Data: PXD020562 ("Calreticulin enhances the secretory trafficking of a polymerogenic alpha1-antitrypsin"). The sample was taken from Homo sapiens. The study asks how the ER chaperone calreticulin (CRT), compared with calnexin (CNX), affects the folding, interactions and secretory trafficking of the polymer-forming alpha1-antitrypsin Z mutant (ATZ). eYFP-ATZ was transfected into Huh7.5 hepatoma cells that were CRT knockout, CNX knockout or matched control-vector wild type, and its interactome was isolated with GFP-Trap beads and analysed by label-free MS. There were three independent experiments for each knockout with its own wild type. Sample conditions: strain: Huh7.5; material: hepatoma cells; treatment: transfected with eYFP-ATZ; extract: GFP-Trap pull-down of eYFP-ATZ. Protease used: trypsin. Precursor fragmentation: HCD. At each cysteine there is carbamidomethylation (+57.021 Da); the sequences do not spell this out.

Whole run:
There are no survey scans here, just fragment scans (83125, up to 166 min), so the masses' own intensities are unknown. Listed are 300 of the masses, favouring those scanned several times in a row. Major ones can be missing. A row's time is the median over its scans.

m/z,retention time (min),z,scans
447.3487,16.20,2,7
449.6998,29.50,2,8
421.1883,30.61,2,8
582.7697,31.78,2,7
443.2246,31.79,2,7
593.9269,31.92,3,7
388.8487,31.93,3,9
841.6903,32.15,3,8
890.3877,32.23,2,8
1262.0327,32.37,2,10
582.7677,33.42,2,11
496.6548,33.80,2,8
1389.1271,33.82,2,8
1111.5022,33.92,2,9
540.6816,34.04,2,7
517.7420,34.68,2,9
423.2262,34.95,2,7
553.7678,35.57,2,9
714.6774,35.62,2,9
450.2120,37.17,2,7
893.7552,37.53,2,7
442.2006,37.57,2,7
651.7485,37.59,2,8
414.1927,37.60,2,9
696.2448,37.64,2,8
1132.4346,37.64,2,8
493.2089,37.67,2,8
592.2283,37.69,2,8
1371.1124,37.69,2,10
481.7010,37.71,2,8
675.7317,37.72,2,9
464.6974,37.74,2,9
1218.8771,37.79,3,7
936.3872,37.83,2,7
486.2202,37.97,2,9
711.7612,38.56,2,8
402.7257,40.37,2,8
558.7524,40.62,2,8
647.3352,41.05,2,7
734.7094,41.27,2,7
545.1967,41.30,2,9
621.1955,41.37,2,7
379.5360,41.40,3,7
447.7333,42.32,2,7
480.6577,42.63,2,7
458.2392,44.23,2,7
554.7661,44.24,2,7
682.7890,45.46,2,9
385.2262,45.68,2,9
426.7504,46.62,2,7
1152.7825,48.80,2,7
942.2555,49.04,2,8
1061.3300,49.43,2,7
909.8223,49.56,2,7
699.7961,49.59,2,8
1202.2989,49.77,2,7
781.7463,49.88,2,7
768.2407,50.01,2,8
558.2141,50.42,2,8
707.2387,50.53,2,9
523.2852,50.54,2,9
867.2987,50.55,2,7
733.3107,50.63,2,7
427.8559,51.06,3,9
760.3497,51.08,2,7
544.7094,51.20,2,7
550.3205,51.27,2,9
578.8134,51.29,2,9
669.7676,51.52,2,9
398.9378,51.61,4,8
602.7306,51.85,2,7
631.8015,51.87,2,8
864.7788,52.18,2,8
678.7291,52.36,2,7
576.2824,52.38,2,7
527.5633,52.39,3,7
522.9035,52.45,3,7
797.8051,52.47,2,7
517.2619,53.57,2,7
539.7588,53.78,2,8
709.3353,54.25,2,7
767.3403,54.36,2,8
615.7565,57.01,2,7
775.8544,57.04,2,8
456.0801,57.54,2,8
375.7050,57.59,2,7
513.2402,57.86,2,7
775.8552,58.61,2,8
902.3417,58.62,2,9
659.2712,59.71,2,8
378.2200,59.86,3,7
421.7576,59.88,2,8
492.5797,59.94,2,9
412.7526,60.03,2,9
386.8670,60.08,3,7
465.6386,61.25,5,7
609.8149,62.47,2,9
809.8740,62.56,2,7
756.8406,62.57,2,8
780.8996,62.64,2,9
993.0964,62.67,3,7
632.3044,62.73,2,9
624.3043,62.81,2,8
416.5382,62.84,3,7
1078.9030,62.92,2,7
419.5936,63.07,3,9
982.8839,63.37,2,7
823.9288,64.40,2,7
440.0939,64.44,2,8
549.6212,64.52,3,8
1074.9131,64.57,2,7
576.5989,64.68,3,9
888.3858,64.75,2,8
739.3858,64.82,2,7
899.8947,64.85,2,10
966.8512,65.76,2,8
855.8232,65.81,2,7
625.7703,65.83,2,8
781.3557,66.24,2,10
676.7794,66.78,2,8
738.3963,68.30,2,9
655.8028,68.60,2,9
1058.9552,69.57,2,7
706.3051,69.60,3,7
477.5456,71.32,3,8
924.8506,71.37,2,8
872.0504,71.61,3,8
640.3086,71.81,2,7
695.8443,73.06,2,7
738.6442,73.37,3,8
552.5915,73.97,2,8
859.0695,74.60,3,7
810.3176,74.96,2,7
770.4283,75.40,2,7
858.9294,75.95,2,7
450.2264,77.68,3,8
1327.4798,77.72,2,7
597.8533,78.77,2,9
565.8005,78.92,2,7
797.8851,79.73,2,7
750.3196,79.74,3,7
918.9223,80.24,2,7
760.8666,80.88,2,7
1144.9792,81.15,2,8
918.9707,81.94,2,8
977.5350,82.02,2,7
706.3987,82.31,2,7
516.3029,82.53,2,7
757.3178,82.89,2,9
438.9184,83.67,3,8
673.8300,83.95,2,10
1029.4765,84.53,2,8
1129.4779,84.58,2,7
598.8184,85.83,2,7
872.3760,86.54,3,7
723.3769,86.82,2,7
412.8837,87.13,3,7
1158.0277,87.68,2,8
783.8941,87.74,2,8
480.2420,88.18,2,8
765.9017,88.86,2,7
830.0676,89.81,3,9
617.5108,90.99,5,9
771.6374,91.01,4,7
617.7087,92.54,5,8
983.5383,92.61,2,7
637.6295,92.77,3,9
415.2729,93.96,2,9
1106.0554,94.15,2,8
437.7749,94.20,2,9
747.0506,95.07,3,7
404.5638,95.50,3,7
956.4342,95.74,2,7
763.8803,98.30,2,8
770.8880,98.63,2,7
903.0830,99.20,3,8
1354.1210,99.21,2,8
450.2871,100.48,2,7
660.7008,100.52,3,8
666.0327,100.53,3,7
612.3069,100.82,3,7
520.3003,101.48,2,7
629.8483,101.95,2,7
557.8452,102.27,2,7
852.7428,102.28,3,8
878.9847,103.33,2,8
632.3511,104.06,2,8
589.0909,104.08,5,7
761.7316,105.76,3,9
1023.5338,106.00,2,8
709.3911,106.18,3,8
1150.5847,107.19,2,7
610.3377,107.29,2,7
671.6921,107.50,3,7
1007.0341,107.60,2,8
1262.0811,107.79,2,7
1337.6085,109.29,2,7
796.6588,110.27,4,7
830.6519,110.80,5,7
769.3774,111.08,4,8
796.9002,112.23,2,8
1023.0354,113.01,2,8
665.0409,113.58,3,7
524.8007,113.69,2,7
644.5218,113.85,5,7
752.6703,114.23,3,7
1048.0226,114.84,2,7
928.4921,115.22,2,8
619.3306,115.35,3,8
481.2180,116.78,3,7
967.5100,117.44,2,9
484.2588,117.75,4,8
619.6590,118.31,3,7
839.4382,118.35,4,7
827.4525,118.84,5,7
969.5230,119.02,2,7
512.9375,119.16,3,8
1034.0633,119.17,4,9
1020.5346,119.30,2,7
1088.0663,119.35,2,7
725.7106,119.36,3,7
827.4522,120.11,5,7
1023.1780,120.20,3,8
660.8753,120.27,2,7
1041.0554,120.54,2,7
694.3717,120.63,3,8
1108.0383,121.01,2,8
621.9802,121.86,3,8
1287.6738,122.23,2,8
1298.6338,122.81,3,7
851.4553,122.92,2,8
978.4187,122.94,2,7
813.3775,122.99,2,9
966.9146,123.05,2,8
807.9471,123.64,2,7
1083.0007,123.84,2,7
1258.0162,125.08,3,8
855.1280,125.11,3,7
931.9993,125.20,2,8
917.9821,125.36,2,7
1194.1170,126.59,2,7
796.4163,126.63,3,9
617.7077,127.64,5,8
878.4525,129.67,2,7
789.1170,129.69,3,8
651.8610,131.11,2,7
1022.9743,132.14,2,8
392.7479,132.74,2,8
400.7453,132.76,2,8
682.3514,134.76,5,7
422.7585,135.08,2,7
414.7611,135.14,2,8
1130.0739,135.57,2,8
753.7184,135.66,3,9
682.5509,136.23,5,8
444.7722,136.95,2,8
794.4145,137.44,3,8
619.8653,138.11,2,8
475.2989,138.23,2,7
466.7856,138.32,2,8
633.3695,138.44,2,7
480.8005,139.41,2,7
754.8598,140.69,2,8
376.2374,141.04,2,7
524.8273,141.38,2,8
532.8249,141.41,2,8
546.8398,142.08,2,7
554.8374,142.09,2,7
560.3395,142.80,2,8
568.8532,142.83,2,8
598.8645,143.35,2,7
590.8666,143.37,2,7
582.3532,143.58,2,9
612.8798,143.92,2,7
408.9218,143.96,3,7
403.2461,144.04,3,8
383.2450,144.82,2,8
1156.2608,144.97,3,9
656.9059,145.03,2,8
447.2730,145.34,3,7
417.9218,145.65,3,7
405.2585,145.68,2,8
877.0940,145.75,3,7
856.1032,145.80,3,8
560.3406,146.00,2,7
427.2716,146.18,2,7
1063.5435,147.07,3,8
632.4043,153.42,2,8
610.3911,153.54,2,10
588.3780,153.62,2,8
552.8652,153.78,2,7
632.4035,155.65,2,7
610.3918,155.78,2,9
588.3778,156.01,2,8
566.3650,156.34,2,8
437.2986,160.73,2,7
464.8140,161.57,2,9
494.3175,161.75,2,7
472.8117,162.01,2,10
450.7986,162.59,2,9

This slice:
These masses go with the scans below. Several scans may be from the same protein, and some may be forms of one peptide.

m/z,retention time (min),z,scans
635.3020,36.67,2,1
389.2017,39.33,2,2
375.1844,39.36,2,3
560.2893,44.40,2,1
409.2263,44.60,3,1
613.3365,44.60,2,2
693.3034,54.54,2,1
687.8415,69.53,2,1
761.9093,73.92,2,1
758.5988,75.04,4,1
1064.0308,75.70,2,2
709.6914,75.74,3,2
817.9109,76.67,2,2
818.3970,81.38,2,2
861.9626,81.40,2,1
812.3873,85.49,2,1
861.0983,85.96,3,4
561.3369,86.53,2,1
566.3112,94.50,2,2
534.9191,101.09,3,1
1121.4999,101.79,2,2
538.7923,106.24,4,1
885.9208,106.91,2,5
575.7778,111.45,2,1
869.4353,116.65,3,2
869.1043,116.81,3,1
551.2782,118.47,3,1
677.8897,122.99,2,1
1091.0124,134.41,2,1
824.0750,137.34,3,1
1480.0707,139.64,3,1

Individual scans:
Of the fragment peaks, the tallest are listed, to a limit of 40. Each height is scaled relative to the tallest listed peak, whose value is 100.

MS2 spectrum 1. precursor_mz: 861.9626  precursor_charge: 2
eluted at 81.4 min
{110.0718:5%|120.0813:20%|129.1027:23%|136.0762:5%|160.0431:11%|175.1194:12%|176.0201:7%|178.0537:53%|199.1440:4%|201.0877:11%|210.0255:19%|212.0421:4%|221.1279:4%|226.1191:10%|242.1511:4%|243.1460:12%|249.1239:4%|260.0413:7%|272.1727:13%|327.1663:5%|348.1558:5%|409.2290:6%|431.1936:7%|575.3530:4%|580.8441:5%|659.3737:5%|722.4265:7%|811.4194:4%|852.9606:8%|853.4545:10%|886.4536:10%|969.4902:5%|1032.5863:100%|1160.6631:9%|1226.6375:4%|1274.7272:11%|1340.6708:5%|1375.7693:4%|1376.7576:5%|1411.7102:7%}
Annotated peaks: {"imm. F": 120.0813, "y1": 175.1194, "int VV": 199.1440, "b2": 201.0877, "int FT-CO": 221.1279, "int NK": 243.1460, "int FT": 249.1239, "b3": 348.1558, "b4-H2O": 431.1936, "y5": 575.3530, "y10++": 580.8441, "y6": 722.4265, "p-H2O++": 852.9606, "p-NH3++": 853.4545, "y9": 1032.5863, "y11": 1274.7272, "y12": 1375.7693}
Suggested sequence: EAFTNKPNVFTVVTR
Estimated probability: 0.99
Protein: Filamin-B (FLNB, O75369)

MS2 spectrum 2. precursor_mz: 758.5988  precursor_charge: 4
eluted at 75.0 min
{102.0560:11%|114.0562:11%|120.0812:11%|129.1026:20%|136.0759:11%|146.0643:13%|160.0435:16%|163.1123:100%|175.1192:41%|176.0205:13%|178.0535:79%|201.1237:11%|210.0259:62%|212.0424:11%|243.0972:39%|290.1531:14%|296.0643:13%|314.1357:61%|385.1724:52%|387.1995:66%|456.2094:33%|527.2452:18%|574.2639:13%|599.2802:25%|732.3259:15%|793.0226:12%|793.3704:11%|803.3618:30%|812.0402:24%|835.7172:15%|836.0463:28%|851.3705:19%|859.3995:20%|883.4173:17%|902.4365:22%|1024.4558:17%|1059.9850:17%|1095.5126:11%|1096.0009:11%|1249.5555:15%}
Annotated peaks: {"imm. E": 102.0560, "b1": 114.0562, "imm. Y": 136.0759, "y1": 175.1192, "b2": 243.0972, "b3": 314.1357, "b4": 385.1724, "y3": 387.1995, "b5": 456.2094, "b6": 527.2452, "y5": 599.2802, "y25+++": 812.0402, "y26+++": 835.7172, "y26+++ 13C": 836.0463, "y27+++": 859.3995}
Suggested sequence: (ac)-AEAAAAAGGTGLGAGASYGSAADRDRDPDPDR
Estimated probability: 0.90
Protein: Alkyldihydroxyacetonephosphate synthase, peroxisomal (AGPS, O00116)

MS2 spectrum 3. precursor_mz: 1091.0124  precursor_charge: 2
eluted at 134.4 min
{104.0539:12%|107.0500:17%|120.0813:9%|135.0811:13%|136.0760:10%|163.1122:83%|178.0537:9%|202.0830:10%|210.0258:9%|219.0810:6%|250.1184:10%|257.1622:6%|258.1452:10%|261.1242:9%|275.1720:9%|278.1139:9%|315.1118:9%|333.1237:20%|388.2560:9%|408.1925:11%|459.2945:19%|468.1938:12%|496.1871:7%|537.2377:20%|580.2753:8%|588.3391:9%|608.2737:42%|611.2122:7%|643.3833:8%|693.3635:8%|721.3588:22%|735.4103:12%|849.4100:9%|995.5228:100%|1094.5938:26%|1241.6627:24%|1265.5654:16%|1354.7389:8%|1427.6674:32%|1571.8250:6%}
Annotated peaks: {"imm. M": 104.0539, "imm. F": 120.0813, "imm. Y": 136.0760, "int SN": 202.0830, "b2": 219.0810, "int NY-CO": 250.1184, "y2-H2O": 257.1622, "y2-NH3": 258.1452, "int PY": 261.1242, "y2": 275.1720, "int NY": 278.1139, "b3-H2O": 315.1118, "b3": 333.1237, "y3": 388.2560, "int PYF": 408.1925, "y4": 459.2945, "a4": 468.1938, "b4": 496.1871, "int PYFE": 537.2377, "y5": 588.3391, "int PYFEA": 608.2737, "b5": 611.2122, "int PYFEAI": 721.3588, "y6": 735.4103, "y8": 995.5228, "y9": 1094.5938, "y10": 1241.6627, "b11-H2O": 1265.5654, "y11": 1354.7389}
Suggested sequence: MSNYDTDLFVPYFEAIQK
Estimated probability: 0.99
Protein: Alanine--tRNA ligase, cytoplasmic (AARS1, P49588)

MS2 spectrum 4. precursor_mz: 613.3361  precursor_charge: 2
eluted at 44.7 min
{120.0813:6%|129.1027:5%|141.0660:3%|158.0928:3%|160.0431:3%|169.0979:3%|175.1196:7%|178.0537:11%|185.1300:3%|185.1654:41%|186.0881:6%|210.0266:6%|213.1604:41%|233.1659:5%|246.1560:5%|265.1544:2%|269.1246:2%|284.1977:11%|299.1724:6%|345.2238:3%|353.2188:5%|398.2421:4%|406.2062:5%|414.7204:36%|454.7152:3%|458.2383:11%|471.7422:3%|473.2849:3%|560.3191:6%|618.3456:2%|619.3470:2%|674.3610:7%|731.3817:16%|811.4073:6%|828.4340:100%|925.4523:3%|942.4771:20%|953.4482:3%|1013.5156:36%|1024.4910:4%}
Annotated peaks: {"y1-NH3": 158.0928, "y1": 175.1196, "int LA": 185.1300, "a2": 185.1654, "int AN": 186.0881, "b2": 213.1604, "y2": 246.1560, "int NPG": 269.1246, "b3": 284.1977, "int LAN": 299.1724, "y3": 345.2238, "b4": 398.2421, "y8-NH3++": 406.2062, "y8++": 414.7204, "y9++": 471.7422, "y4": 473.2849, "y5": 560.3191, "y6": 674.3610, "y7": 731.3817, "y8-NH3": 811.4073, "y8": 828.4340, "y9-NH3": 925.4523, "y9": 942.4771, "y10": 1013.5156}
Suggested sequence: VLANPGNSQVAR
Estimated probability: 0.99
Protein: Importin subunit beta-1 (KPNB1, Q14974)

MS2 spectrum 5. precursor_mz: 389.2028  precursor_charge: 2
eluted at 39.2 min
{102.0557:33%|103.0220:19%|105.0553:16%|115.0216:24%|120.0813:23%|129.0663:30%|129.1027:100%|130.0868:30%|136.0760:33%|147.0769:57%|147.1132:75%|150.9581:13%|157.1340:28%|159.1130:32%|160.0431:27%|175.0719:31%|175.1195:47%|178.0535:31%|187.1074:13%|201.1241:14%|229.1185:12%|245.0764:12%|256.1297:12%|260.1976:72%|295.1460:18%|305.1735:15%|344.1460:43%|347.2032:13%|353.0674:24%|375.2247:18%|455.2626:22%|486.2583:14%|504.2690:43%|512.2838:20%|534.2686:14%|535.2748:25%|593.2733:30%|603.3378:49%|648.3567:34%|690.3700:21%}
Annotated peaks: {"y1-H2O": 129.1027, "y1-NH3": 130.0868, "a2": 147.0769, "y1": 147.1132, "b2": 175.0719, "int DLD": 344.1460, "y3": 375.2247, "y5": 603.3378, "y6": 690.3700}
Suggested sequence: SSLDLDK
Estimated probability: 0.90
Protein: Nebulette (NEBL, O76041)

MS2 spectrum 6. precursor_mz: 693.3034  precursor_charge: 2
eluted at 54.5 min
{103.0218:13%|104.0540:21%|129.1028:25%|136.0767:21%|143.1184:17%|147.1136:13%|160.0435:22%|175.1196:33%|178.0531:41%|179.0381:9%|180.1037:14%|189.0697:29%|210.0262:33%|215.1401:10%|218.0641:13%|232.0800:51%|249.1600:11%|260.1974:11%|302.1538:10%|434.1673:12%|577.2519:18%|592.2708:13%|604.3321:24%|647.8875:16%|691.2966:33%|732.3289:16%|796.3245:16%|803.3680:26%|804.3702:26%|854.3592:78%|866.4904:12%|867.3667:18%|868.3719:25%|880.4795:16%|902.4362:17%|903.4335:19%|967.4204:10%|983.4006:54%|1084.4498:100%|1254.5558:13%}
Annotated peaks: {"imm. M": 104.0540, "imm. Y": 136.0767, "y1": 175.1196, "b2": 189.0697, "int IT": 215.1401, "b3": 302.1538, "y4": 577.2519, "y5": 691.2966, "y6": 854.3592, "y7": 983.4006, "y8": 1084.4498, "y10": 1254.5558}
Suggested sequence: MGITEYNNQCR
Estimated probability: 0.99
Protein: Isoleucine--tRNA ligase, cytoplasmic (IARS1, P41252)

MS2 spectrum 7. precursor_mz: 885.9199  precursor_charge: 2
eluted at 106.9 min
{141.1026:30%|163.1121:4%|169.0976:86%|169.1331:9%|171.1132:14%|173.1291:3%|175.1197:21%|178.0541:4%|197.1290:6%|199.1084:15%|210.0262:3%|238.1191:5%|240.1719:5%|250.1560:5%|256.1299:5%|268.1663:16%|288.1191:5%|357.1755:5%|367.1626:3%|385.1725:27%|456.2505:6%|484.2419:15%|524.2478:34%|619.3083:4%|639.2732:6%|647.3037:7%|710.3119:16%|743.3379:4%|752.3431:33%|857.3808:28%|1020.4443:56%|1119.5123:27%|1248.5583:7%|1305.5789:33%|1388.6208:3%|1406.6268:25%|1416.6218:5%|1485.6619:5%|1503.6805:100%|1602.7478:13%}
Annotated peaks: {"a2": 141.1026, "b2": 169.0976, "int PV-CO": 169.1331, "int PT-CO": 171.1132, "y1": 175.1197, "int PV": 197.1290, "int PT": 199.1084, "int PTG-H2O": 238.1191, "a3": 240.1719, "b3-H2O": 250.1560, "int PTG": 256.1299, "b3": 268.1663, "int TGE": 288.1191, "int PTGE": 385.1725, "int PTGEV": 484.2419, "y4": 524.2478, "y5": 639.2732, "int PTGEVY": 647.3037, "y6": 710.3119, "y13-H2O++": 743.3379, "y13++": 752.3431, "y7": 857.3808, "y8": 1020.4443, "y9": 1119.5123, "y10": 1248.5583, "y11": 1305.5789, "y12-H2O": 1388.6208, "y12": 1406.6268, "y13-H2O": 1485.6619, "y13": 1503.6805, "y14": 1602.7478}
Suggested sequence: APVPTGEVYFADSFDR
Estimated probability: 0.99
Protein: Calnexin (CANX, P27824)

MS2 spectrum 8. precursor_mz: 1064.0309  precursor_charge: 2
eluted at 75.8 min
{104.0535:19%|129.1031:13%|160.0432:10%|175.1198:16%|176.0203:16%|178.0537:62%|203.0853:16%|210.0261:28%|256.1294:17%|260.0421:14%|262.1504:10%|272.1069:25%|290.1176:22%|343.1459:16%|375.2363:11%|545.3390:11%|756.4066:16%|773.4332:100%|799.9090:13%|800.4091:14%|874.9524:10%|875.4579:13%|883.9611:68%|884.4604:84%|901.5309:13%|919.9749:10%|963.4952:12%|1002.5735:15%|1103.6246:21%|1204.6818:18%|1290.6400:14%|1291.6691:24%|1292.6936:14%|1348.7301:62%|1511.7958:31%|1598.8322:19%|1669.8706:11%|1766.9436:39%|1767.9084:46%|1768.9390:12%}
Annotated peaks: {"imm. M": 104.0535, "y1": 175.1198, "b2": 203.0853, "int SAP": 256.1294, "y2": 262.1504, "b3-H2O": 272.1069, "b3": 290.1176, "b4-H2O": 343.1459, "y3": 375.2363, "y5": 545.3390, "y14++": 756.4066, "y7": 773.4332, "y15++": 799.9090, "y15++ 13C": 800.4091, "y17-H2O++": 874.9524, "y17-NH3++": 875.4579, "y17++": 883.9611, "y17++ 13C": 884.4604, "y8": 901.5309, "y9": 1002.5735, "y10": 1103.6246, "y11": 1204.6818, "y13": 1348.7301, "y14": 1511.7958, "y15": 1598.8322, "y16": 1669.8706, "y17": 1766.9436}
Suggested sequence: MASAPASYGSTTTKPMGLLSR
Estimated probability: 0.99
Protein: Sec1 family domain-containing protein 1 (SCFD1, Q8WVM8)

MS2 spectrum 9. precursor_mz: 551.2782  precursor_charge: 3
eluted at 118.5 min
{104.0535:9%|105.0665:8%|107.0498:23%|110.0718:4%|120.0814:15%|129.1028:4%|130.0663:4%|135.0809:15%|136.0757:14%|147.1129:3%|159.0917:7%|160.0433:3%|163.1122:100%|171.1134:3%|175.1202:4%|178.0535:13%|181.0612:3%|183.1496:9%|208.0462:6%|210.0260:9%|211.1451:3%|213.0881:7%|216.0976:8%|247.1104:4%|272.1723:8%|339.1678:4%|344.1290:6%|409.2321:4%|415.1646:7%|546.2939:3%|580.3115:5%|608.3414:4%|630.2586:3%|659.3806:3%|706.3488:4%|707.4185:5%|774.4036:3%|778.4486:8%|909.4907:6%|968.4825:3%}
Annotated peaks: {"imm. M": 104.0535, "imm. F": 120.0814, "y1-H2O": 129.1028, "y1": 147.1129, "b2": 216.0976, "y5": 608.3414, "b6": 630.2586, "y6": 707.4185, "y7": 778.4486, "y8": 909.4907}
Suggested sequence: SQPDMAIMAVNTFVK
Estimated probability: 0.99
Protein: AP-1 complex subunit beta-1 (AP1B1, Q10567)

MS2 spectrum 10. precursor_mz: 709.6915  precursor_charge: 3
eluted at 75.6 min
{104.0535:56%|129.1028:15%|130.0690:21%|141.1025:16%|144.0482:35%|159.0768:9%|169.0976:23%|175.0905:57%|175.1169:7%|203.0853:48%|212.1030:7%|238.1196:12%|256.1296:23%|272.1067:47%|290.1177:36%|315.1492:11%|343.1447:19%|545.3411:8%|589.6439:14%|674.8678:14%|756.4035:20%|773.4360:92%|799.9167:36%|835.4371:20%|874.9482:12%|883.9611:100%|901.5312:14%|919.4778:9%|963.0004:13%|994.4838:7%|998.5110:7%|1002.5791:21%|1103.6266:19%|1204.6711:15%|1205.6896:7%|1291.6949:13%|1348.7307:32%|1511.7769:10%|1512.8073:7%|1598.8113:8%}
Same neutral mass as scan 8, in a different charge state and at about the same time. The peaks in common include scan 8's y10, y11, y13, y14, y14++, y15, y15++ and y17++.
Annotated peaks: {"imm. M": 104.0535, "int AP-CO": 141.1025, "int AS": 159.0768, "int AP": 169.0976, "a2": 175.0905, "y1": 175.1169, "b2": 203.0853, "int SAP-H2O": 238.1196, "int SAP": 256.1296, "b3-H2O": 272.1067, "b3": 290.1177, "b4-H2O": 343.1447, "y5": 545.3411, "y13++": 674.8678, "y14++": 756.4035, "y7": 773.4360, "y15++": 799.9167, "y16++": 835.4371, "y17-H2O++": 874.9482, "y17++": 883.9611, "y8": 901.5312, "y18++": 919.4778, "y19++": 963.0004, "y20++": 998.5110, "y9": 1002.5791, "y10": 1103.6266, "y11": 1204.6711, "y12": 1291.6949, "y13": 1348.7307, "y14": 1511.7769, "y15": 1598.8113}
Suggested sequence: MASAPASYGSTTTKPMGLLSR
Estimated probability: 0.99
Protein: Sec1 family domain-containing protein 1 (SCFD1, Q8WVM8)

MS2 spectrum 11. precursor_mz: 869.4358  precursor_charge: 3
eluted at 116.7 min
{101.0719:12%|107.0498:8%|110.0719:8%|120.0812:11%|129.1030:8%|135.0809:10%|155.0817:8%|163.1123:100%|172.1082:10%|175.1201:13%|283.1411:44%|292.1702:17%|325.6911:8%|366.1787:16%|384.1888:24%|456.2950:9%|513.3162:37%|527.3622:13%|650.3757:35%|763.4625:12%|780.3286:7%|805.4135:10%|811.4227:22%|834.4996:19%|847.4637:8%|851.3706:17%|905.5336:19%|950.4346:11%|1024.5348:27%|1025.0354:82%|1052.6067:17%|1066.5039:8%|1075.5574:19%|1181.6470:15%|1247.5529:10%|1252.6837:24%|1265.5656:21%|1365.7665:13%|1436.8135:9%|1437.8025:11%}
Annotated peaks: {"imm. Q": 101.0719, "imm. H": 110.0719, "imm. F": 120.0812, "int PG": 155.0817, "y1": 175.1201, "int PGQ": 283.1411, "y6++": 325.6911, "int PGQT": 384.1888, "y4": 456.2950, "y5": 513.3162, "y6": 650.3757, "y7": 763.4625, "y8": 834.4996, "y17++": 847.4637, "y9": 905.5336, "y20++": 1025.0354, "y10": 1052.6067, "y21++": 1075.5574, "y11": 1181.6470, "y12": 1252.6837, "y13": 1365.7665, "y14": 1436.8135}
Suggested sequence: SSPGQTPEEGAQ(deam)ALAEFAALHGPALR
Estimated probability: 0.90
Protein: Tubulin--tyrosine ligase-like protein 12 (TTLL12, Q14166)

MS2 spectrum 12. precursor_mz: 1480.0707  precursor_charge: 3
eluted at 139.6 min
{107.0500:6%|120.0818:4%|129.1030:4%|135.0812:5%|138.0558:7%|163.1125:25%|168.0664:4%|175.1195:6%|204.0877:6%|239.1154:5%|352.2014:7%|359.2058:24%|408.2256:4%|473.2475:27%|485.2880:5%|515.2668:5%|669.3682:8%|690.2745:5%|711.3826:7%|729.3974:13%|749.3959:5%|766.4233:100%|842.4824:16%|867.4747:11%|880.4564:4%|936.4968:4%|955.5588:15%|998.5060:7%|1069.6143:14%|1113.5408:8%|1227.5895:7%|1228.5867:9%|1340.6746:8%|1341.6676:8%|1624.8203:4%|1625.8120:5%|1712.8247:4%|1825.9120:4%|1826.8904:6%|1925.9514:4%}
Annotated peaks: {"imm. F": 120.0818, "y1": 175.1195, "b2": 239.1154, "b3": 352.2014, "y3": 359.2058, "int PPVN": 408.2256, "y4": 473.2475, "b4": 515.2668, "y6": 669.3682, "int PDNSFE": 690.2745, "b6-H2O": 711.3826, "b6": 729.3974, "y7-NH3": 749.3959, "y7": 766.4233, "b7": 842.4824, "y8": 867.4747, "b16++": 936.4968, "b8": 955.5588, "y9": 998.5060, "b9": 1069.6143, "y10": 1113.5408, "y11": 1227.5895, "y11 13C": 1228.5867, "y12": 1340.6746, "y12 13C": 1341.6676, "y15": 1624.8203, "y15 13C": 1625.8120, "y17": 1826.8904, "y18": 1925.9514}
Suggested sequence: THLYTLILNPDNSFEILVDQSVVN(deam)SGNLLNDMTPPVNPSR
Estimated probability: 0.40
Other contenders: THLYTLILNPDNSFEILVDQSVVNSGN(deam)LLNDMTPPVNPSR - 0.35; THLYTLILNPDNSFEILVDQSVVNSGNLLN(deam)DMTPPVNPSR - 0.05; something else - 0.20
Protein: Calnexin (CANX, P27824)

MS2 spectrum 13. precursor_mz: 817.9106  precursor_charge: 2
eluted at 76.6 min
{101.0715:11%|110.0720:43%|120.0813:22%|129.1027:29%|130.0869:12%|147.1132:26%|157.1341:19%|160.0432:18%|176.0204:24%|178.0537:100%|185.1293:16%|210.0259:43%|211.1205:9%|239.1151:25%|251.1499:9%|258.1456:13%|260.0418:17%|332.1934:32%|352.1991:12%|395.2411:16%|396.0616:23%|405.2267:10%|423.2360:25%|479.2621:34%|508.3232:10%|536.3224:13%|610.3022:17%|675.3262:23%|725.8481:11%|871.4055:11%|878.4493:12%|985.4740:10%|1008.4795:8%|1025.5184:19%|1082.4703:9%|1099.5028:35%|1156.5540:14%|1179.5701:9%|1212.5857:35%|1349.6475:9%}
Annotated peaks: {"imm. Q": 101.0715, "imm. H": 110.0720, "imm. F": 120.0813, "y1-H2O": 129.1027, "y1-NH3": 130.0869, "y1": 147.1132, "a2": 157.1341, "b2": 185.1293, "int TH-CO": 211.1205, "int TH": 239.1151, "int HL": 251.1499, "y2-NH3": 258.1456, "y3": 332.1934, "int ITH": 352.1991, "a4": 395.2411, "b4-H2O": 405.2267, "b4": 423.2360, "y4": 479.2621, "a5": 508.3232, "b5": 536.3224, "y5": 610.3022, "y11++": 675.3262, "y12++": 725.8481, "b8": 878.4493, "b9": 1025.5184, "y9-NH3": 1082.4703, "y9": 1099.5028, "b10": 1156.5540, "y10": 1212.5857, "y11": 1349.6475}
Suggested sequence: AITHLNNNFMFGQK
Estimated probability: 0.99
Protein: Heterogeneous nuclear ribonucleoprotein L (HNRNPL, P14866)

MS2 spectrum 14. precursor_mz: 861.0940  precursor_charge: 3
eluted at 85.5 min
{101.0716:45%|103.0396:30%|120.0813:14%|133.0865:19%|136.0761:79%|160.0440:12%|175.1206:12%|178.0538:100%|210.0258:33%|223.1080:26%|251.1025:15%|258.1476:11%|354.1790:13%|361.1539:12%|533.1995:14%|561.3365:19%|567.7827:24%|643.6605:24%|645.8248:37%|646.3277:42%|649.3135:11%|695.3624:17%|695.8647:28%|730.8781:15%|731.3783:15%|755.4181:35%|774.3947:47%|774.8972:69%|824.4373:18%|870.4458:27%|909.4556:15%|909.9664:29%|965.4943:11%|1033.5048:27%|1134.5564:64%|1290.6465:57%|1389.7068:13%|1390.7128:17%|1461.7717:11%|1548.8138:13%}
Annotated peaks: no assignments
Suggested sequence: unidentified

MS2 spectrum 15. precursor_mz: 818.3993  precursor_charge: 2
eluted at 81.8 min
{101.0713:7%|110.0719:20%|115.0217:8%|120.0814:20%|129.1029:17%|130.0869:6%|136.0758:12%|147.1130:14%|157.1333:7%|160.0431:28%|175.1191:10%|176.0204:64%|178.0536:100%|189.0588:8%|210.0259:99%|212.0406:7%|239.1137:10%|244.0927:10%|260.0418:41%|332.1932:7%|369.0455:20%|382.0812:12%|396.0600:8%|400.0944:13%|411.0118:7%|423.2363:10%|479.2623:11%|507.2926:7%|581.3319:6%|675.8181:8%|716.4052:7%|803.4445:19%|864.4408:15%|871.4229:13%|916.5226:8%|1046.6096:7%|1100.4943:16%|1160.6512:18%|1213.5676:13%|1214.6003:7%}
Relative to scan 13, the neutral mass is about 0.98 Da heavier. Recurring here: scan 13's b4, y1, y3 and y4. Shifted by that mass, divided by the ion's charge: scan 13's y9 to 1100.4943, y10 to 1213.5676, y11++ to 675.8181.
Annotated peaks: {"imm. Q": 101.0713, "imm. H": 110.0719, "imm. F": 120.0814, "y1-H2O": 129.1029, "y1-NH3": 130.0869, "y1": 147.1130, "a2": 157.1333, "y3": 332.1932, "b4": 423.2363, "y4": 479.2623, "y11++": 675.8181, "y7": 871.4229, "y9": 1100.4943, "y10": 1213.5676}
Suggested sequence: AITHLNN(deam)NFMFGQK
Estimated probability: 0.75
Other contenders: AITHLN(deam)NNFMFGQK - 0.20
Protein: Heterogeneous nuclear ribonucleoprotein L (HNRNPL, P14866)

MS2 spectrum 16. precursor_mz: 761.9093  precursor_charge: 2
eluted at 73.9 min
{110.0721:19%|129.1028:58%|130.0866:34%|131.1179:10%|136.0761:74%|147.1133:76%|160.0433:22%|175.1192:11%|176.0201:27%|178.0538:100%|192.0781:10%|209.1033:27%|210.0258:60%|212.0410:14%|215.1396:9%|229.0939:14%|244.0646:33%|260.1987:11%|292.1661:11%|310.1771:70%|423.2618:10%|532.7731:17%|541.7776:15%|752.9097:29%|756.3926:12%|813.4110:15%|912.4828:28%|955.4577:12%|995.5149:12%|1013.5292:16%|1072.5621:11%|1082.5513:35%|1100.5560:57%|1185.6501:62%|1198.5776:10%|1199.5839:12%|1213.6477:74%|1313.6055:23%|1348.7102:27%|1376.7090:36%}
Annotated peaks: {"y1-H2O": 129.1028, "y1-NH3": 130.0866, "imm. Y": 136.0761, "y1": 147.1133, "a2": 215.1396, "y2-H2O": 292.1661, "y2": 310.1771, "y3": 423.2618, "b10-H2O++": 541.7776, "p-H2O++": 752.9097, "b6": 756.3926, "b7": 813.4110, "b8": 912.4828, "b9-H2O": 995.5149, "b9": 1013.5292, "a10": 1072.5621, "b10-H2O": 1082.5513, "b10": 1100.5560, "a11": 1185.6501, "b11": 1213.6477, "a12": 1348.7102, "b12": 1376.7090}
Suggested sequence: ELIRDEGVTSLYK
Estimated probability: 0.99
Protein: Mitochondrial carnitine/acylcarnitine carrier protein (SLC25A20, O43772)

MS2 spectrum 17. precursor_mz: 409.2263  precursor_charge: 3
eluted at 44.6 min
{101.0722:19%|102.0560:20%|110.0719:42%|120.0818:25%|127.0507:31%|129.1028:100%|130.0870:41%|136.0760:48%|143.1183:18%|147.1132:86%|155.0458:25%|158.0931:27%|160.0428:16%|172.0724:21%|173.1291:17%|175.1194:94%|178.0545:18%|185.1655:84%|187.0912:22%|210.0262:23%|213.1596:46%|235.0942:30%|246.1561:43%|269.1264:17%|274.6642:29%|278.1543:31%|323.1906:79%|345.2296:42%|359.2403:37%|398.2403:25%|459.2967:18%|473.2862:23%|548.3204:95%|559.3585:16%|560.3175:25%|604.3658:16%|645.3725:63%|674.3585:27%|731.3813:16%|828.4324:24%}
The same neutral mass as scan 4, in a different charge state and at about the same time. The peaks in common include that scan's y1, y2, y3, y4, y5, y6, y7 and y8.
Annotated peaks: {"imm. Q": 101.0722, "y1-NH3": 158.0931, "y1": 175.1194, "a2": 185.1655, "b2": 213.1596, "y2": 246.1561, "int NPG": 269.1264, "y3": 345.2296, "b4": 398.2403, "y4": 473.2862, "y5": 560.3175, "y6": 674.3585, "y7": 731.3813, "y8": 828.4324}
Suggested sequence: VLANPGNSQVAR
Estimated probability: 0.99
Protein: Importin subunit beta-1 (KPNB1, Q14974)

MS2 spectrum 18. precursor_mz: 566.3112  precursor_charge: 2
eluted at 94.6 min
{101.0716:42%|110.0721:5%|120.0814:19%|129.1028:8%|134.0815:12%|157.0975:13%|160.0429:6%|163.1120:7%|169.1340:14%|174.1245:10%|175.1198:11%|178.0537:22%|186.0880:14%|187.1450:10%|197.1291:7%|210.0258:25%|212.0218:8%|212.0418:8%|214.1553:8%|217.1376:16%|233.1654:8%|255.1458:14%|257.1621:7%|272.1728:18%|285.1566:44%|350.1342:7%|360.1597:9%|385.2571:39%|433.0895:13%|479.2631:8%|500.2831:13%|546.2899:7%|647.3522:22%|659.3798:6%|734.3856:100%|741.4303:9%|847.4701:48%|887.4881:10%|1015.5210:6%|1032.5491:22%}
Annotated peaks: {"imm. Q": 101.0716, "imm. F": 120.0814, "a2": 129.1028, "b2": 157.0975, "y1": 175.1198, "int GQ": 186.0880, "y2-NH3": 255.1458, "a3": 257.1621, "y2": 272.1728, "b3": 285.1566, "int SFD": 350.1342, "y3": 385.2571, "y8-H2O++": 479.2631, "y4": 500.2831, "y5": 647.3522, "y6": 734.3856, "y7": 847.4701, "y9-NH3": 1015.5210, "y9": 1032.5491}
Suggested sequence: VGQISFDLPR
Estimated probability: 0.99
Protein: Mitochondrial inner membrane m-AAA protease component AFG3L2 (AFG3L2, Q9Y4W6)

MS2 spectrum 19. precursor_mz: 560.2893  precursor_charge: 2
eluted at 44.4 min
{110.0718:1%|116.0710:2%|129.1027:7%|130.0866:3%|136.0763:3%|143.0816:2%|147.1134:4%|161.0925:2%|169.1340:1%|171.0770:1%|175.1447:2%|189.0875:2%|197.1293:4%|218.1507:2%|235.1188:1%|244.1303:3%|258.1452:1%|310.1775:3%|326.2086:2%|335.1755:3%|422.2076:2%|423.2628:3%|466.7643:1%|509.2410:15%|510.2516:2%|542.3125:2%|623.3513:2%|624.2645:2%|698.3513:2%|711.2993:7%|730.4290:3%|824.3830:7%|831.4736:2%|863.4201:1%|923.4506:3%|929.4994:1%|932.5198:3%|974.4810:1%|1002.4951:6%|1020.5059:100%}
Annotated peaks: {"y1-H2O": 129.1027, "y1-NH3": 130.0866, "y1": 147.1134, "int TS-CO": 161.0925, "a2": 169.1340, "int TS-H2O": 171.0770, "int TS": 189.0875, "b2": 197.1293, "y2-H2O": 258.1452, "y8": 923.4506, "y9-H2O": 1002.4951, "y9": 1020.5059}
Suggested sequence: VPITSCSVEK
Estimated probability: 0.45
Other contenders: something else - 0.55
Protein: Titin (TTN, Q8WZ42), if the peptide is right

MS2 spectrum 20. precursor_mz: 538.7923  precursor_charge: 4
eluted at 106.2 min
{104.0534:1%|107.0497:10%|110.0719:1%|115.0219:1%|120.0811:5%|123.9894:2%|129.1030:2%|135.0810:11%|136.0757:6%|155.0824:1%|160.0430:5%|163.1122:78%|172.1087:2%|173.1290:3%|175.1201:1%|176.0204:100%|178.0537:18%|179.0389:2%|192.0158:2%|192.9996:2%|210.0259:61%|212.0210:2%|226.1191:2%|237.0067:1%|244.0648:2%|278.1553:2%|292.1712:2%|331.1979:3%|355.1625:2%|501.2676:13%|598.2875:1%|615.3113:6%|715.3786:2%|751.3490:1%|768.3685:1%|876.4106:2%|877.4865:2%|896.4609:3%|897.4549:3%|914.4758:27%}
Annotated peaks: no assignments
Suggested sequence: unassigned

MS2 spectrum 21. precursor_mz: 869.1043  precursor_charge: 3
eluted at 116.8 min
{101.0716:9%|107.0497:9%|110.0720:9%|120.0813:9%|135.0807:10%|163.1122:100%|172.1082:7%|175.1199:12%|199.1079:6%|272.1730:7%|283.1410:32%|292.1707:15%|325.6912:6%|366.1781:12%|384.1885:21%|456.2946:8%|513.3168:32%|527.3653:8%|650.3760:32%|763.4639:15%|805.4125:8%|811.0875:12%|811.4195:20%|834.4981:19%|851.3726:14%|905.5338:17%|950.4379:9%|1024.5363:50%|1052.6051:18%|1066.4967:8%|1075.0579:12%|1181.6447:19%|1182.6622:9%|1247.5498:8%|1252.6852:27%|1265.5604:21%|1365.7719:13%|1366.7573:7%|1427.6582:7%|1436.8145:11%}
Compared with scan 11, this peptide measures about 0.99 Da lighter. Shared peaks include that scan's y7, y8, y9, y10, y11, y12, y13 and y14. Shifted by that mass, divided by the ion's charge: scan 11's y20++ to 1024.5363, y21++ to 1075.0579.
Annotated peaks: {"imm. Q": 101.0716, "imm. H": 110.0720, "imm. F": 120.0813, "y1": 175.1199, "int TP": 199.1079, "int PGQ": 283.1410, "y6++": 325.6912, "int PGQT": 384.1885, "y4": 456.2946, "y5": 513.3168, "y6": 650.3760, "y7": 763.4639, "y24+++": 811.0875, "y24+++ 13C": 811.4195, "y8": 834.4981, "y9": 905.5338, "y20++": 1024.5363, "y10": 1052.6051, "y21++": 1075.0579, "y11": 1181.6447, "y12": 1252.6852, "y13": 1365.7719, "y14": 1436.8145}
Suggested sequence: SSPGQTPEEGAQALAEFAALHGPALR
Estimated probability: 0.99
Protein: Tubulin--tyrosine ligase-like protein 12 (TTLL12, Q14166)

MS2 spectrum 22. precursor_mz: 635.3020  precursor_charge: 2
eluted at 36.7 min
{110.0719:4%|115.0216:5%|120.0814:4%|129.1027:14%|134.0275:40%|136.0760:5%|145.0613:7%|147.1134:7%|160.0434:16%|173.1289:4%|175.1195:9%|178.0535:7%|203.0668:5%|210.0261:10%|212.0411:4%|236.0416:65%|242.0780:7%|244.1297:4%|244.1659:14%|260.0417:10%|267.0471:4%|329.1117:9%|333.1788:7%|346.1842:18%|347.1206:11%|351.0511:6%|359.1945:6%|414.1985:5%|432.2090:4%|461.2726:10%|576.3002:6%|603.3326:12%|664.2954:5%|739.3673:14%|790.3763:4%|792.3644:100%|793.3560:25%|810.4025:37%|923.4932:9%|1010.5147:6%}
Annotated peaks: {"y1-H2O": 129.1027, "imm. Y": 136.0760, "b2": 145.0613, "y1": 147.1134, "b3-H2O": 242.0780, "b4-H2O": 329.1117, "y3": 333.1788, "b4": 347.1206, "y4": 461.2726, "y5": 576.3002, "y6": 739.3673, "y7": 810.4025, "y8": 923.4932, "y9": 1010.5147}
Suggested sequence: GSDSIAYDKGEK
Estimated probability: 0.99
Protein: Alpha-adducin (ADD1, P35611)

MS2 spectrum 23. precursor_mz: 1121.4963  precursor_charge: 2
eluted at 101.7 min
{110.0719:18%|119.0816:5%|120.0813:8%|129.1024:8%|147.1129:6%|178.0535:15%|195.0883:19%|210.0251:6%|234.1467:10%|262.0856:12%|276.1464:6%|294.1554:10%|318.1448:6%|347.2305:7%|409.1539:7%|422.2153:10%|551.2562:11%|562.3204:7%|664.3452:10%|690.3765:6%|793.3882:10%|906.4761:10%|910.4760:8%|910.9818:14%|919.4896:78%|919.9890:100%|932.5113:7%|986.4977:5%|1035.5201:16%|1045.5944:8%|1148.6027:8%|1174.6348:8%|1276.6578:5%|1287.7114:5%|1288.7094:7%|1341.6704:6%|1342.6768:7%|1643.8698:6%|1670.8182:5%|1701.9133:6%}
Annotated peaks: {"imm. F": 120.0813, "y1-H2O": 129.1024, "y1": 147.1129, "b2": 262.0856, "b3": 409.1539, "y5-NH3": 562.3204, "y6-H2O": 690.3765, "y12": 1341.6704, "y12 13C": 1342.6768}
Suggested sequence: TCFYAEQ(deam)GGQIYDEGYLVK
Estimated probability: 0.35
Other contenders: TCFYAEQGGQ(deam)IYDEGYLVK - 0.25; something else - 0.40
Protein: Alanine--tRNA ligase, cytoplasmic (AARS1, P49588), if the peptide is right

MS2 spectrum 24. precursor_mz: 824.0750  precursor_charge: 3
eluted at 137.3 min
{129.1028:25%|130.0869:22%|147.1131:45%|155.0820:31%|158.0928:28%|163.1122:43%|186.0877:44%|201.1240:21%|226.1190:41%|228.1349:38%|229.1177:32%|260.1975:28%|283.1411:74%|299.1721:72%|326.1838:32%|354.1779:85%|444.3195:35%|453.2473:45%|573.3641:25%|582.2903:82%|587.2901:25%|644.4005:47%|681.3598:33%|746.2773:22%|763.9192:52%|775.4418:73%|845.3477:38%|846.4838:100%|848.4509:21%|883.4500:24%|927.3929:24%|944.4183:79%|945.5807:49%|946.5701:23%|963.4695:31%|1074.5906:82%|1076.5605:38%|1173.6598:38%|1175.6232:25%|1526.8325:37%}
Annotated peaks: {"y1-H2O": 129.1028, "y1-NH3": 130.0869, "y1": 147.1131, "int PG": 155.0820, "a2": 158.0928, "b2": 186.0877, "int ID-CO": 201.1240, "int PGA": 226.1190, "int GAV": 228.1349, "int ID": 229.1177, "y2": 260.1975, "int PGAG": 283.1411, "b3": 299.1721, "int PGAGA": 354.1779, "y4": 444.3195, "int PGAGAV": 453.2473, "y5": 573.3641, "y6": 644.4005, "b7": 746.2773, "y16++": 763.9192, "y7": 775.4418, "b8": 845.3477, "y8": 846.4838, "b9-NH3": 927.3929, "b9": 944.4183, "y10": 1074.5906, "y11": 1173.6598, "y16": 1526.8325}
Suggested sequence: NAIDDGCVVPGAGAVEVAMAEALIK
Estimated probability: 0.90
Protein: T-complex protein 1 subunit zeta (CCT6A, P40227)

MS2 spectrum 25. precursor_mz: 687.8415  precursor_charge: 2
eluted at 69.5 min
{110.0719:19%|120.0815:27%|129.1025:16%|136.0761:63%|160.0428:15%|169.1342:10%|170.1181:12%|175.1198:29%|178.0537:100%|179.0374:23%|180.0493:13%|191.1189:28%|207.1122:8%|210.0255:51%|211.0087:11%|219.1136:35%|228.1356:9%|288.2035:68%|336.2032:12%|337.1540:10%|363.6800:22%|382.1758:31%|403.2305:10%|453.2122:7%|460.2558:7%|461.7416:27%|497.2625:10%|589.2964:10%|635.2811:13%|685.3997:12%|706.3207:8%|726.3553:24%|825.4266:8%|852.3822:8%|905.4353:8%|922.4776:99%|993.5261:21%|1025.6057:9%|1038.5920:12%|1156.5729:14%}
Annotated peaks: {"imm. H": 110.0719, "imm. F": 120.0815, "imm. Y": 136.0761, "y1": 175.1198, "a2": 191.1189, "b2": 219.1136, "y2": 288.2035, "y6++": 363.6800, "b3": 382.1758, "y3": 403.2305, "b4": 453.2122, "y8++": 461.7416, "y9++": 497.2625, "y5": 589.2964, "int PVHADD": 635.2811, "y6": 726.3553, "y7": 825.4266, "y8": 922.4776, "y9": 993.5261, "y10": 1156.5729}
Suggested sequence: AFYAPVHADDLR
Estimated probability: 0.99
Protein: Solute carrier family 12 member 2 (SLC12A2, P55011)

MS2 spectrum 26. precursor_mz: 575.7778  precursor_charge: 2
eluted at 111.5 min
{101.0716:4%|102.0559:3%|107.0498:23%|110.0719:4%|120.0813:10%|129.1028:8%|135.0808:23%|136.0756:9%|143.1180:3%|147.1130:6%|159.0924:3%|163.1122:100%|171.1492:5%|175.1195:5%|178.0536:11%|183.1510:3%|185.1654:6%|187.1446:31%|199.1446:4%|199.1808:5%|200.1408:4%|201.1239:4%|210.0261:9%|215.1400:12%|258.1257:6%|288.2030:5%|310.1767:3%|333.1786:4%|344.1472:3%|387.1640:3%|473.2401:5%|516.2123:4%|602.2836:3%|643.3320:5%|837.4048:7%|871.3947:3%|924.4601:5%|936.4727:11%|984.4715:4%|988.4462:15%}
Annotated peaks: {"imm. Q": 101.0716, "imm. E": 102.0559, "y1-H2O": 129.1028, "imm. Y": 136.0756, "y1": 147.1130, "b2": 201.1239, "y2": 310.1767, "y3": 473.2401, "y4": 602.2836}
Suggested sequence: TVGQYEYYK
Estimated probability: 0.80
Other contenders: something else - 0.20
Protein: Ephrin-B2 (EFNB2, P52799), if the peptide is right

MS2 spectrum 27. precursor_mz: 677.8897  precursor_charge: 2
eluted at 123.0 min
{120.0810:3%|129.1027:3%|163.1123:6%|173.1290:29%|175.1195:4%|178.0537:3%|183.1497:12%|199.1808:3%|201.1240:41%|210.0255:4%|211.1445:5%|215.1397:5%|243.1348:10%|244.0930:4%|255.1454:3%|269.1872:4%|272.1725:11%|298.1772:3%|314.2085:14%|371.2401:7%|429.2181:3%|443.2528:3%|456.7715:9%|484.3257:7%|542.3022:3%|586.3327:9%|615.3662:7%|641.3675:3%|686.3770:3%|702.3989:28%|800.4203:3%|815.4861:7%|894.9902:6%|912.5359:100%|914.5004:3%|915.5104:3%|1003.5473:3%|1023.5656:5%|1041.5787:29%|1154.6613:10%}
Annotated peaks: {"a2": 173.1290, "y1": 175.1195, "int PI-CO": 183.1497, "b2": 201.1240, "int PI": 211.1445, "int IE-CO": 215.1397, "int IE": 243.1348, "y2-NH3": 255.1454, "y2": 272.1725, "int PIS": 298.1772, "b3": 314.2085, "y3": 371.2401, "int PISM": 429.2181, "b4": 443.2528, "y8++": 456.7715, "y4": 484.3257, "int PISMI": 542.3022, "y5": 615.3662, "int PISMIV": 641.3675, "y6": 702.3989, "y7": 815.4861, "y8": 912.5359, "y9-H2O": 1023.5656, "y9": 1041.5787, "y10": 1154.6613}
Suggested sequence: SLIEPISMIVPR
Estimated probability: 0.99
Protein: Coronin-2A (CORO2A, Q92828)

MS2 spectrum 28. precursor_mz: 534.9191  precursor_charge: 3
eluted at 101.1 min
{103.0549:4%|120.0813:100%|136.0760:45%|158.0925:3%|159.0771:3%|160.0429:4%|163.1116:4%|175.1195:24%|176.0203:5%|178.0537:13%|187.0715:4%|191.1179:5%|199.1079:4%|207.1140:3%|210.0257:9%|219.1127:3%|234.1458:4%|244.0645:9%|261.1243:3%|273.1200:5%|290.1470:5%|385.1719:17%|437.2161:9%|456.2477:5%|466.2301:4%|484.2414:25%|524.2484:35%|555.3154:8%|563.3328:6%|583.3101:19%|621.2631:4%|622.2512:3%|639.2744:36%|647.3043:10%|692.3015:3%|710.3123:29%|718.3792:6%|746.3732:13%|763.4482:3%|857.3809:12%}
Relative to scan 7, the neutral mass is about 168.09 Da lighter. The peaks in common include scan 7's y1, y4, y5, y6 and y7.
Annotated peaks: {"imm. F": 120.0813, "imm. Y": 136.0760, "y1-NH3": 158.0925, "int TG": 159.0771, "y1": 175.1195, "int GE": 187.0715, "int PT": 199.1079, "y3++": 219.1127, "y2-NH3": 273.1200, "y2": 290.1470, "int PTGE": 385.1719, "y3": 437.2161, "a5": 456.2477, "b5-H2O": 466.2301, "b5": 484.2414, "y4": 524.2484, "a6": 555.3154, "b6": 583.3101, "y5-H2O": 621.2631, "y5-NH3": 622.2512, "y5": 639.2744, "int PTGEVY": 647.3043, "y6-H2O": 692.3015, "y6": 710.3123, "a7": 718.3792, "b7": 746.3732, "y7": 857.3809}
Suggested sequence: VPTGEVYFADSFDR
Estimated probability: 0.99
Protein: Calnexin (CANX, P27824)

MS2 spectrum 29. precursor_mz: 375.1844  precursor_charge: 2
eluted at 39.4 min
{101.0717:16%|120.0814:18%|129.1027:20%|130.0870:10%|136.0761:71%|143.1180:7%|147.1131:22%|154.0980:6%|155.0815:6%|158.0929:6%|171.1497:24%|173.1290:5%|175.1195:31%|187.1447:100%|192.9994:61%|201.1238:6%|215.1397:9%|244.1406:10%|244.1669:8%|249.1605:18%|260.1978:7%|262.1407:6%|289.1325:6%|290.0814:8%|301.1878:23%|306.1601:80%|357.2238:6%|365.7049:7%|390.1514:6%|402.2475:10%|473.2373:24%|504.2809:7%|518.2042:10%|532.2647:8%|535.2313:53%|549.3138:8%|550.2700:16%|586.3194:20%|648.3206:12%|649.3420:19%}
Annotated peaks: {"y1-H2O": 129.1027, "y1-NH3": 130.0870, "y1": 147.1131, "a2": 187.1447, "b2": 215.1397, "y2": 262.1407, "y5": 535.2313, "y6": 648.3206}
Suggested sequence: TLESGDK
Estimated probability: 0.90
Protein: Titin (TTN, Q8WZ42)

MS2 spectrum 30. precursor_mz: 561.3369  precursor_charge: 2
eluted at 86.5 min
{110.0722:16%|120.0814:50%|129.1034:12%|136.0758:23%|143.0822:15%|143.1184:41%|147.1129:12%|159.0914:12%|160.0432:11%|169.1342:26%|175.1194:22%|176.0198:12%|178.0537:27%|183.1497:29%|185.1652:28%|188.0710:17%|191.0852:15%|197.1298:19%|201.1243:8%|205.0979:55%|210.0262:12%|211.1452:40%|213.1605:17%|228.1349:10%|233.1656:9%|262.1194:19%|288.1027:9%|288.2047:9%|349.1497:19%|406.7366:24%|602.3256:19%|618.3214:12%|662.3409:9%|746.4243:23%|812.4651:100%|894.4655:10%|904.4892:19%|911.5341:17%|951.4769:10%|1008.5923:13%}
Annotated peaks: {"y1": 175.1194, "a2": 183.1497, "b2": 211.1452, "y2": 288.2047, "y7++": 406.7366, "y5": 602.3256, "y7": 812.4651, "y8": 911.5341, "y9": 1008.5923}
Suggested sequence: IPVPINAELR
Estimated probability: 0.99
Protein: TATA-binding protein-associated factor 172 (BTAF1, O14981)

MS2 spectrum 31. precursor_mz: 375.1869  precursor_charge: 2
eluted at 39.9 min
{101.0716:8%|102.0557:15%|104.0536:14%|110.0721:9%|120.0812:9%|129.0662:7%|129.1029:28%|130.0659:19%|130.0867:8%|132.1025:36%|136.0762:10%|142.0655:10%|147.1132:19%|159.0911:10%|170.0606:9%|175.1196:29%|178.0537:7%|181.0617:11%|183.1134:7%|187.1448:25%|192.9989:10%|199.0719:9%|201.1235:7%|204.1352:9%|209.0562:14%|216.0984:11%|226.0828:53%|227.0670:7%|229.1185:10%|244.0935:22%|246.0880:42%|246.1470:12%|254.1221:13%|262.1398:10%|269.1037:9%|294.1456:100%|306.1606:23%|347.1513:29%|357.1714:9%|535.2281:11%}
The same precursor as scan 29. Shared peaks include that scan's y1, y2 and y5.
Annotated peaks: {"imm. E": 102.0557, "y1-H2O": 129.1029, "y1-NH3": 130.0867, "y1": 147.1132, "a2": 187.1448, "y2": 262.1398, "y5": 535.2281}
Suggested sequence: TLESGDK
Estimated probability: 0.90
Protein: Titin (TTN, Q8WZ42)

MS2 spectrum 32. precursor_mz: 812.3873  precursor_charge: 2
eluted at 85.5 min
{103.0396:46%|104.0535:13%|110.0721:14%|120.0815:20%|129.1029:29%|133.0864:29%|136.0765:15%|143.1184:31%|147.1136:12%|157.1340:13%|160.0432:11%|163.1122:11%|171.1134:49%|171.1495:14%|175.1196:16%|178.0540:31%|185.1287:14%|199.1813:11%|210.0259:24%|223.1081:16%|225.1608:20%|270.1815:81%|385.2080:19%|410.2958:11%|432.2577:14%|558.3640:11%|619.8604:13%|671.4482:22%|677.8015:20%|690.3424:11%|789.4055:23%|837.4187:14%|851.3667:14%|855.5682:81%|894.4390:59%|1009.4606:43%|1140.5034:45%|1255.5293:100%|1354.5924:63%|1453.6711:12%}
Annotated peaks: {"imm. M": 104.0535, "imm. F": 120.0815, "y1-H2O": 129.1029, "a2": 143.1184, "y1": 147.1136, "b2": 171.1134, "b3": 270.1815, "y3": 432.2577, "y11++": 677.8015, "y5": 690.3424, "y6": 837.4187, "y7": 894.4390, "y8": 1009.4606, "y9": 1140.5034, "y10": 1255.5293, "y11": 1354.5924, "y12": 1453.6711}
Suggested sequence: GLVVDMDGFEEERK
Estimated probability: 0.99
Protein: Alanine--tRNA ligase, cytoplasmic (AARS1, P49588)

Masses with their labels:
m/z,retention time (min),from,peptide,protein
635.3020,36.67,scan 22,GSDSIAYDKGEK,ADD1
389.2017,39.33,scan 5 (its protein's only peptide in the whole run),SSLDLDK,NEBL (rests on one peptide)
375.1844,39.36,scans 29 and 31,TLESGDK,TTN
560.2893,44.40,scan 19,VPITSCSVEK (only a guess),"TTN, if the peptide is right"
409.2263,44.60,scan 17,VLANPGNSQVAR,KPNB1
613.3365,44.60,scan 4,VLANPGNSQVAR,KPNB1
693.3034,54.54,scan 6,MGITEYNNQCR,IARS1
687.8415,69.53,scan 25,AFYAPVHADDLR,SLC12A2
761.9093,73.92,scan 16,ELIRDEGVTSLYK,SLC25A20
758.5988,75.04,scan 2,(ac)-AEAAAAAGGTGLGAGASYGSAADRDRDPDPDR,AGPS
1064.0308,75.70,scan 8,MASAPASYGSTTTKPMGLLSR,SCFD1
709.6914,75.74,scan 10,MASAPASYGSTTTKPMGLLSR,SCFD1
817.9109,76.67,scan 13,AITHLNNNFMFGQK,HNRNPL
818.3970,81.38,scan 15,AITHLNN(deam)NFMFGQK (site uncertain),HNRNPL
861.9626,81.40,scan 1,EAFTNKPNVFTVVTR,FLNB
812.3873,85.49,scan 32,GLVVDMDGFEEERK,AARS1
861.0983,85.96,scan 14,unassigned,-
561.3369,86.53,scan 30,IPVPINAELR,BTAF1
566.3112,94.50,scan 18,VGQISFDLPR,AFG3L2
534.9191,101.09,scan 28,VPTGEVYFADSFDR,CANX
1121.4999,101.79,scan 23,TCFYAEQ(deam)GGQIYDEGYLVK (only a guess),"AARS1, if the peptide is right"
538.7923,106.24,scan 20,unassigned,-
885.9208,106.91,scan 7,APVPTGEVYFADSFDR,CANX
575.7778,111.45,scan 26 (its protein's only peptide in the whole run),TVGQYEYYK (uncertain),"EFNB2, if the peptide is right (rests on one peptide)"
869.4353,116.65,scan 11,SSPGQTPEEGAQ(deam)ALAEFAALHGPALR,TTLL12
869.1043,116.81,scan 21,SSPGQTPEEGAQALAEFAALHGPALR,TTLL12
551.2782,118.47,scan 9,SQPDMAIMAVNTFVK,AP1B1
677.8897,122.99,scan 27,SLIEPISMIVPR,CORO2A
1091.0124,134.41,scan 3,MSNYDTDLFVPYFEAIQK,AARS1
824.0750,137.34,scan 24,NAIDDGCVVPGAGAVEVAMAEALIK,CCT6A
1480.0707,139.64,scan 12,THLYTLILNPDNSFEILVDQSVVN(deam)SGNLLNDMTPPVNPSR (site uncertain),CANX

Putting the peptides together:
- Scans 3 and 32: 2 peptides of Alanine--tRNA ligase, cytoplasmic (AARS1, P49588). These scans cover residues 255-272 and 433-446 of its 968 residues. Scan 23 may belong here too.
- Scans 7, 12 and 28: 3 peptides of Calnexin (CANX, P27824). These scans cover residues 62-77 and 235-274 of its 592 residues.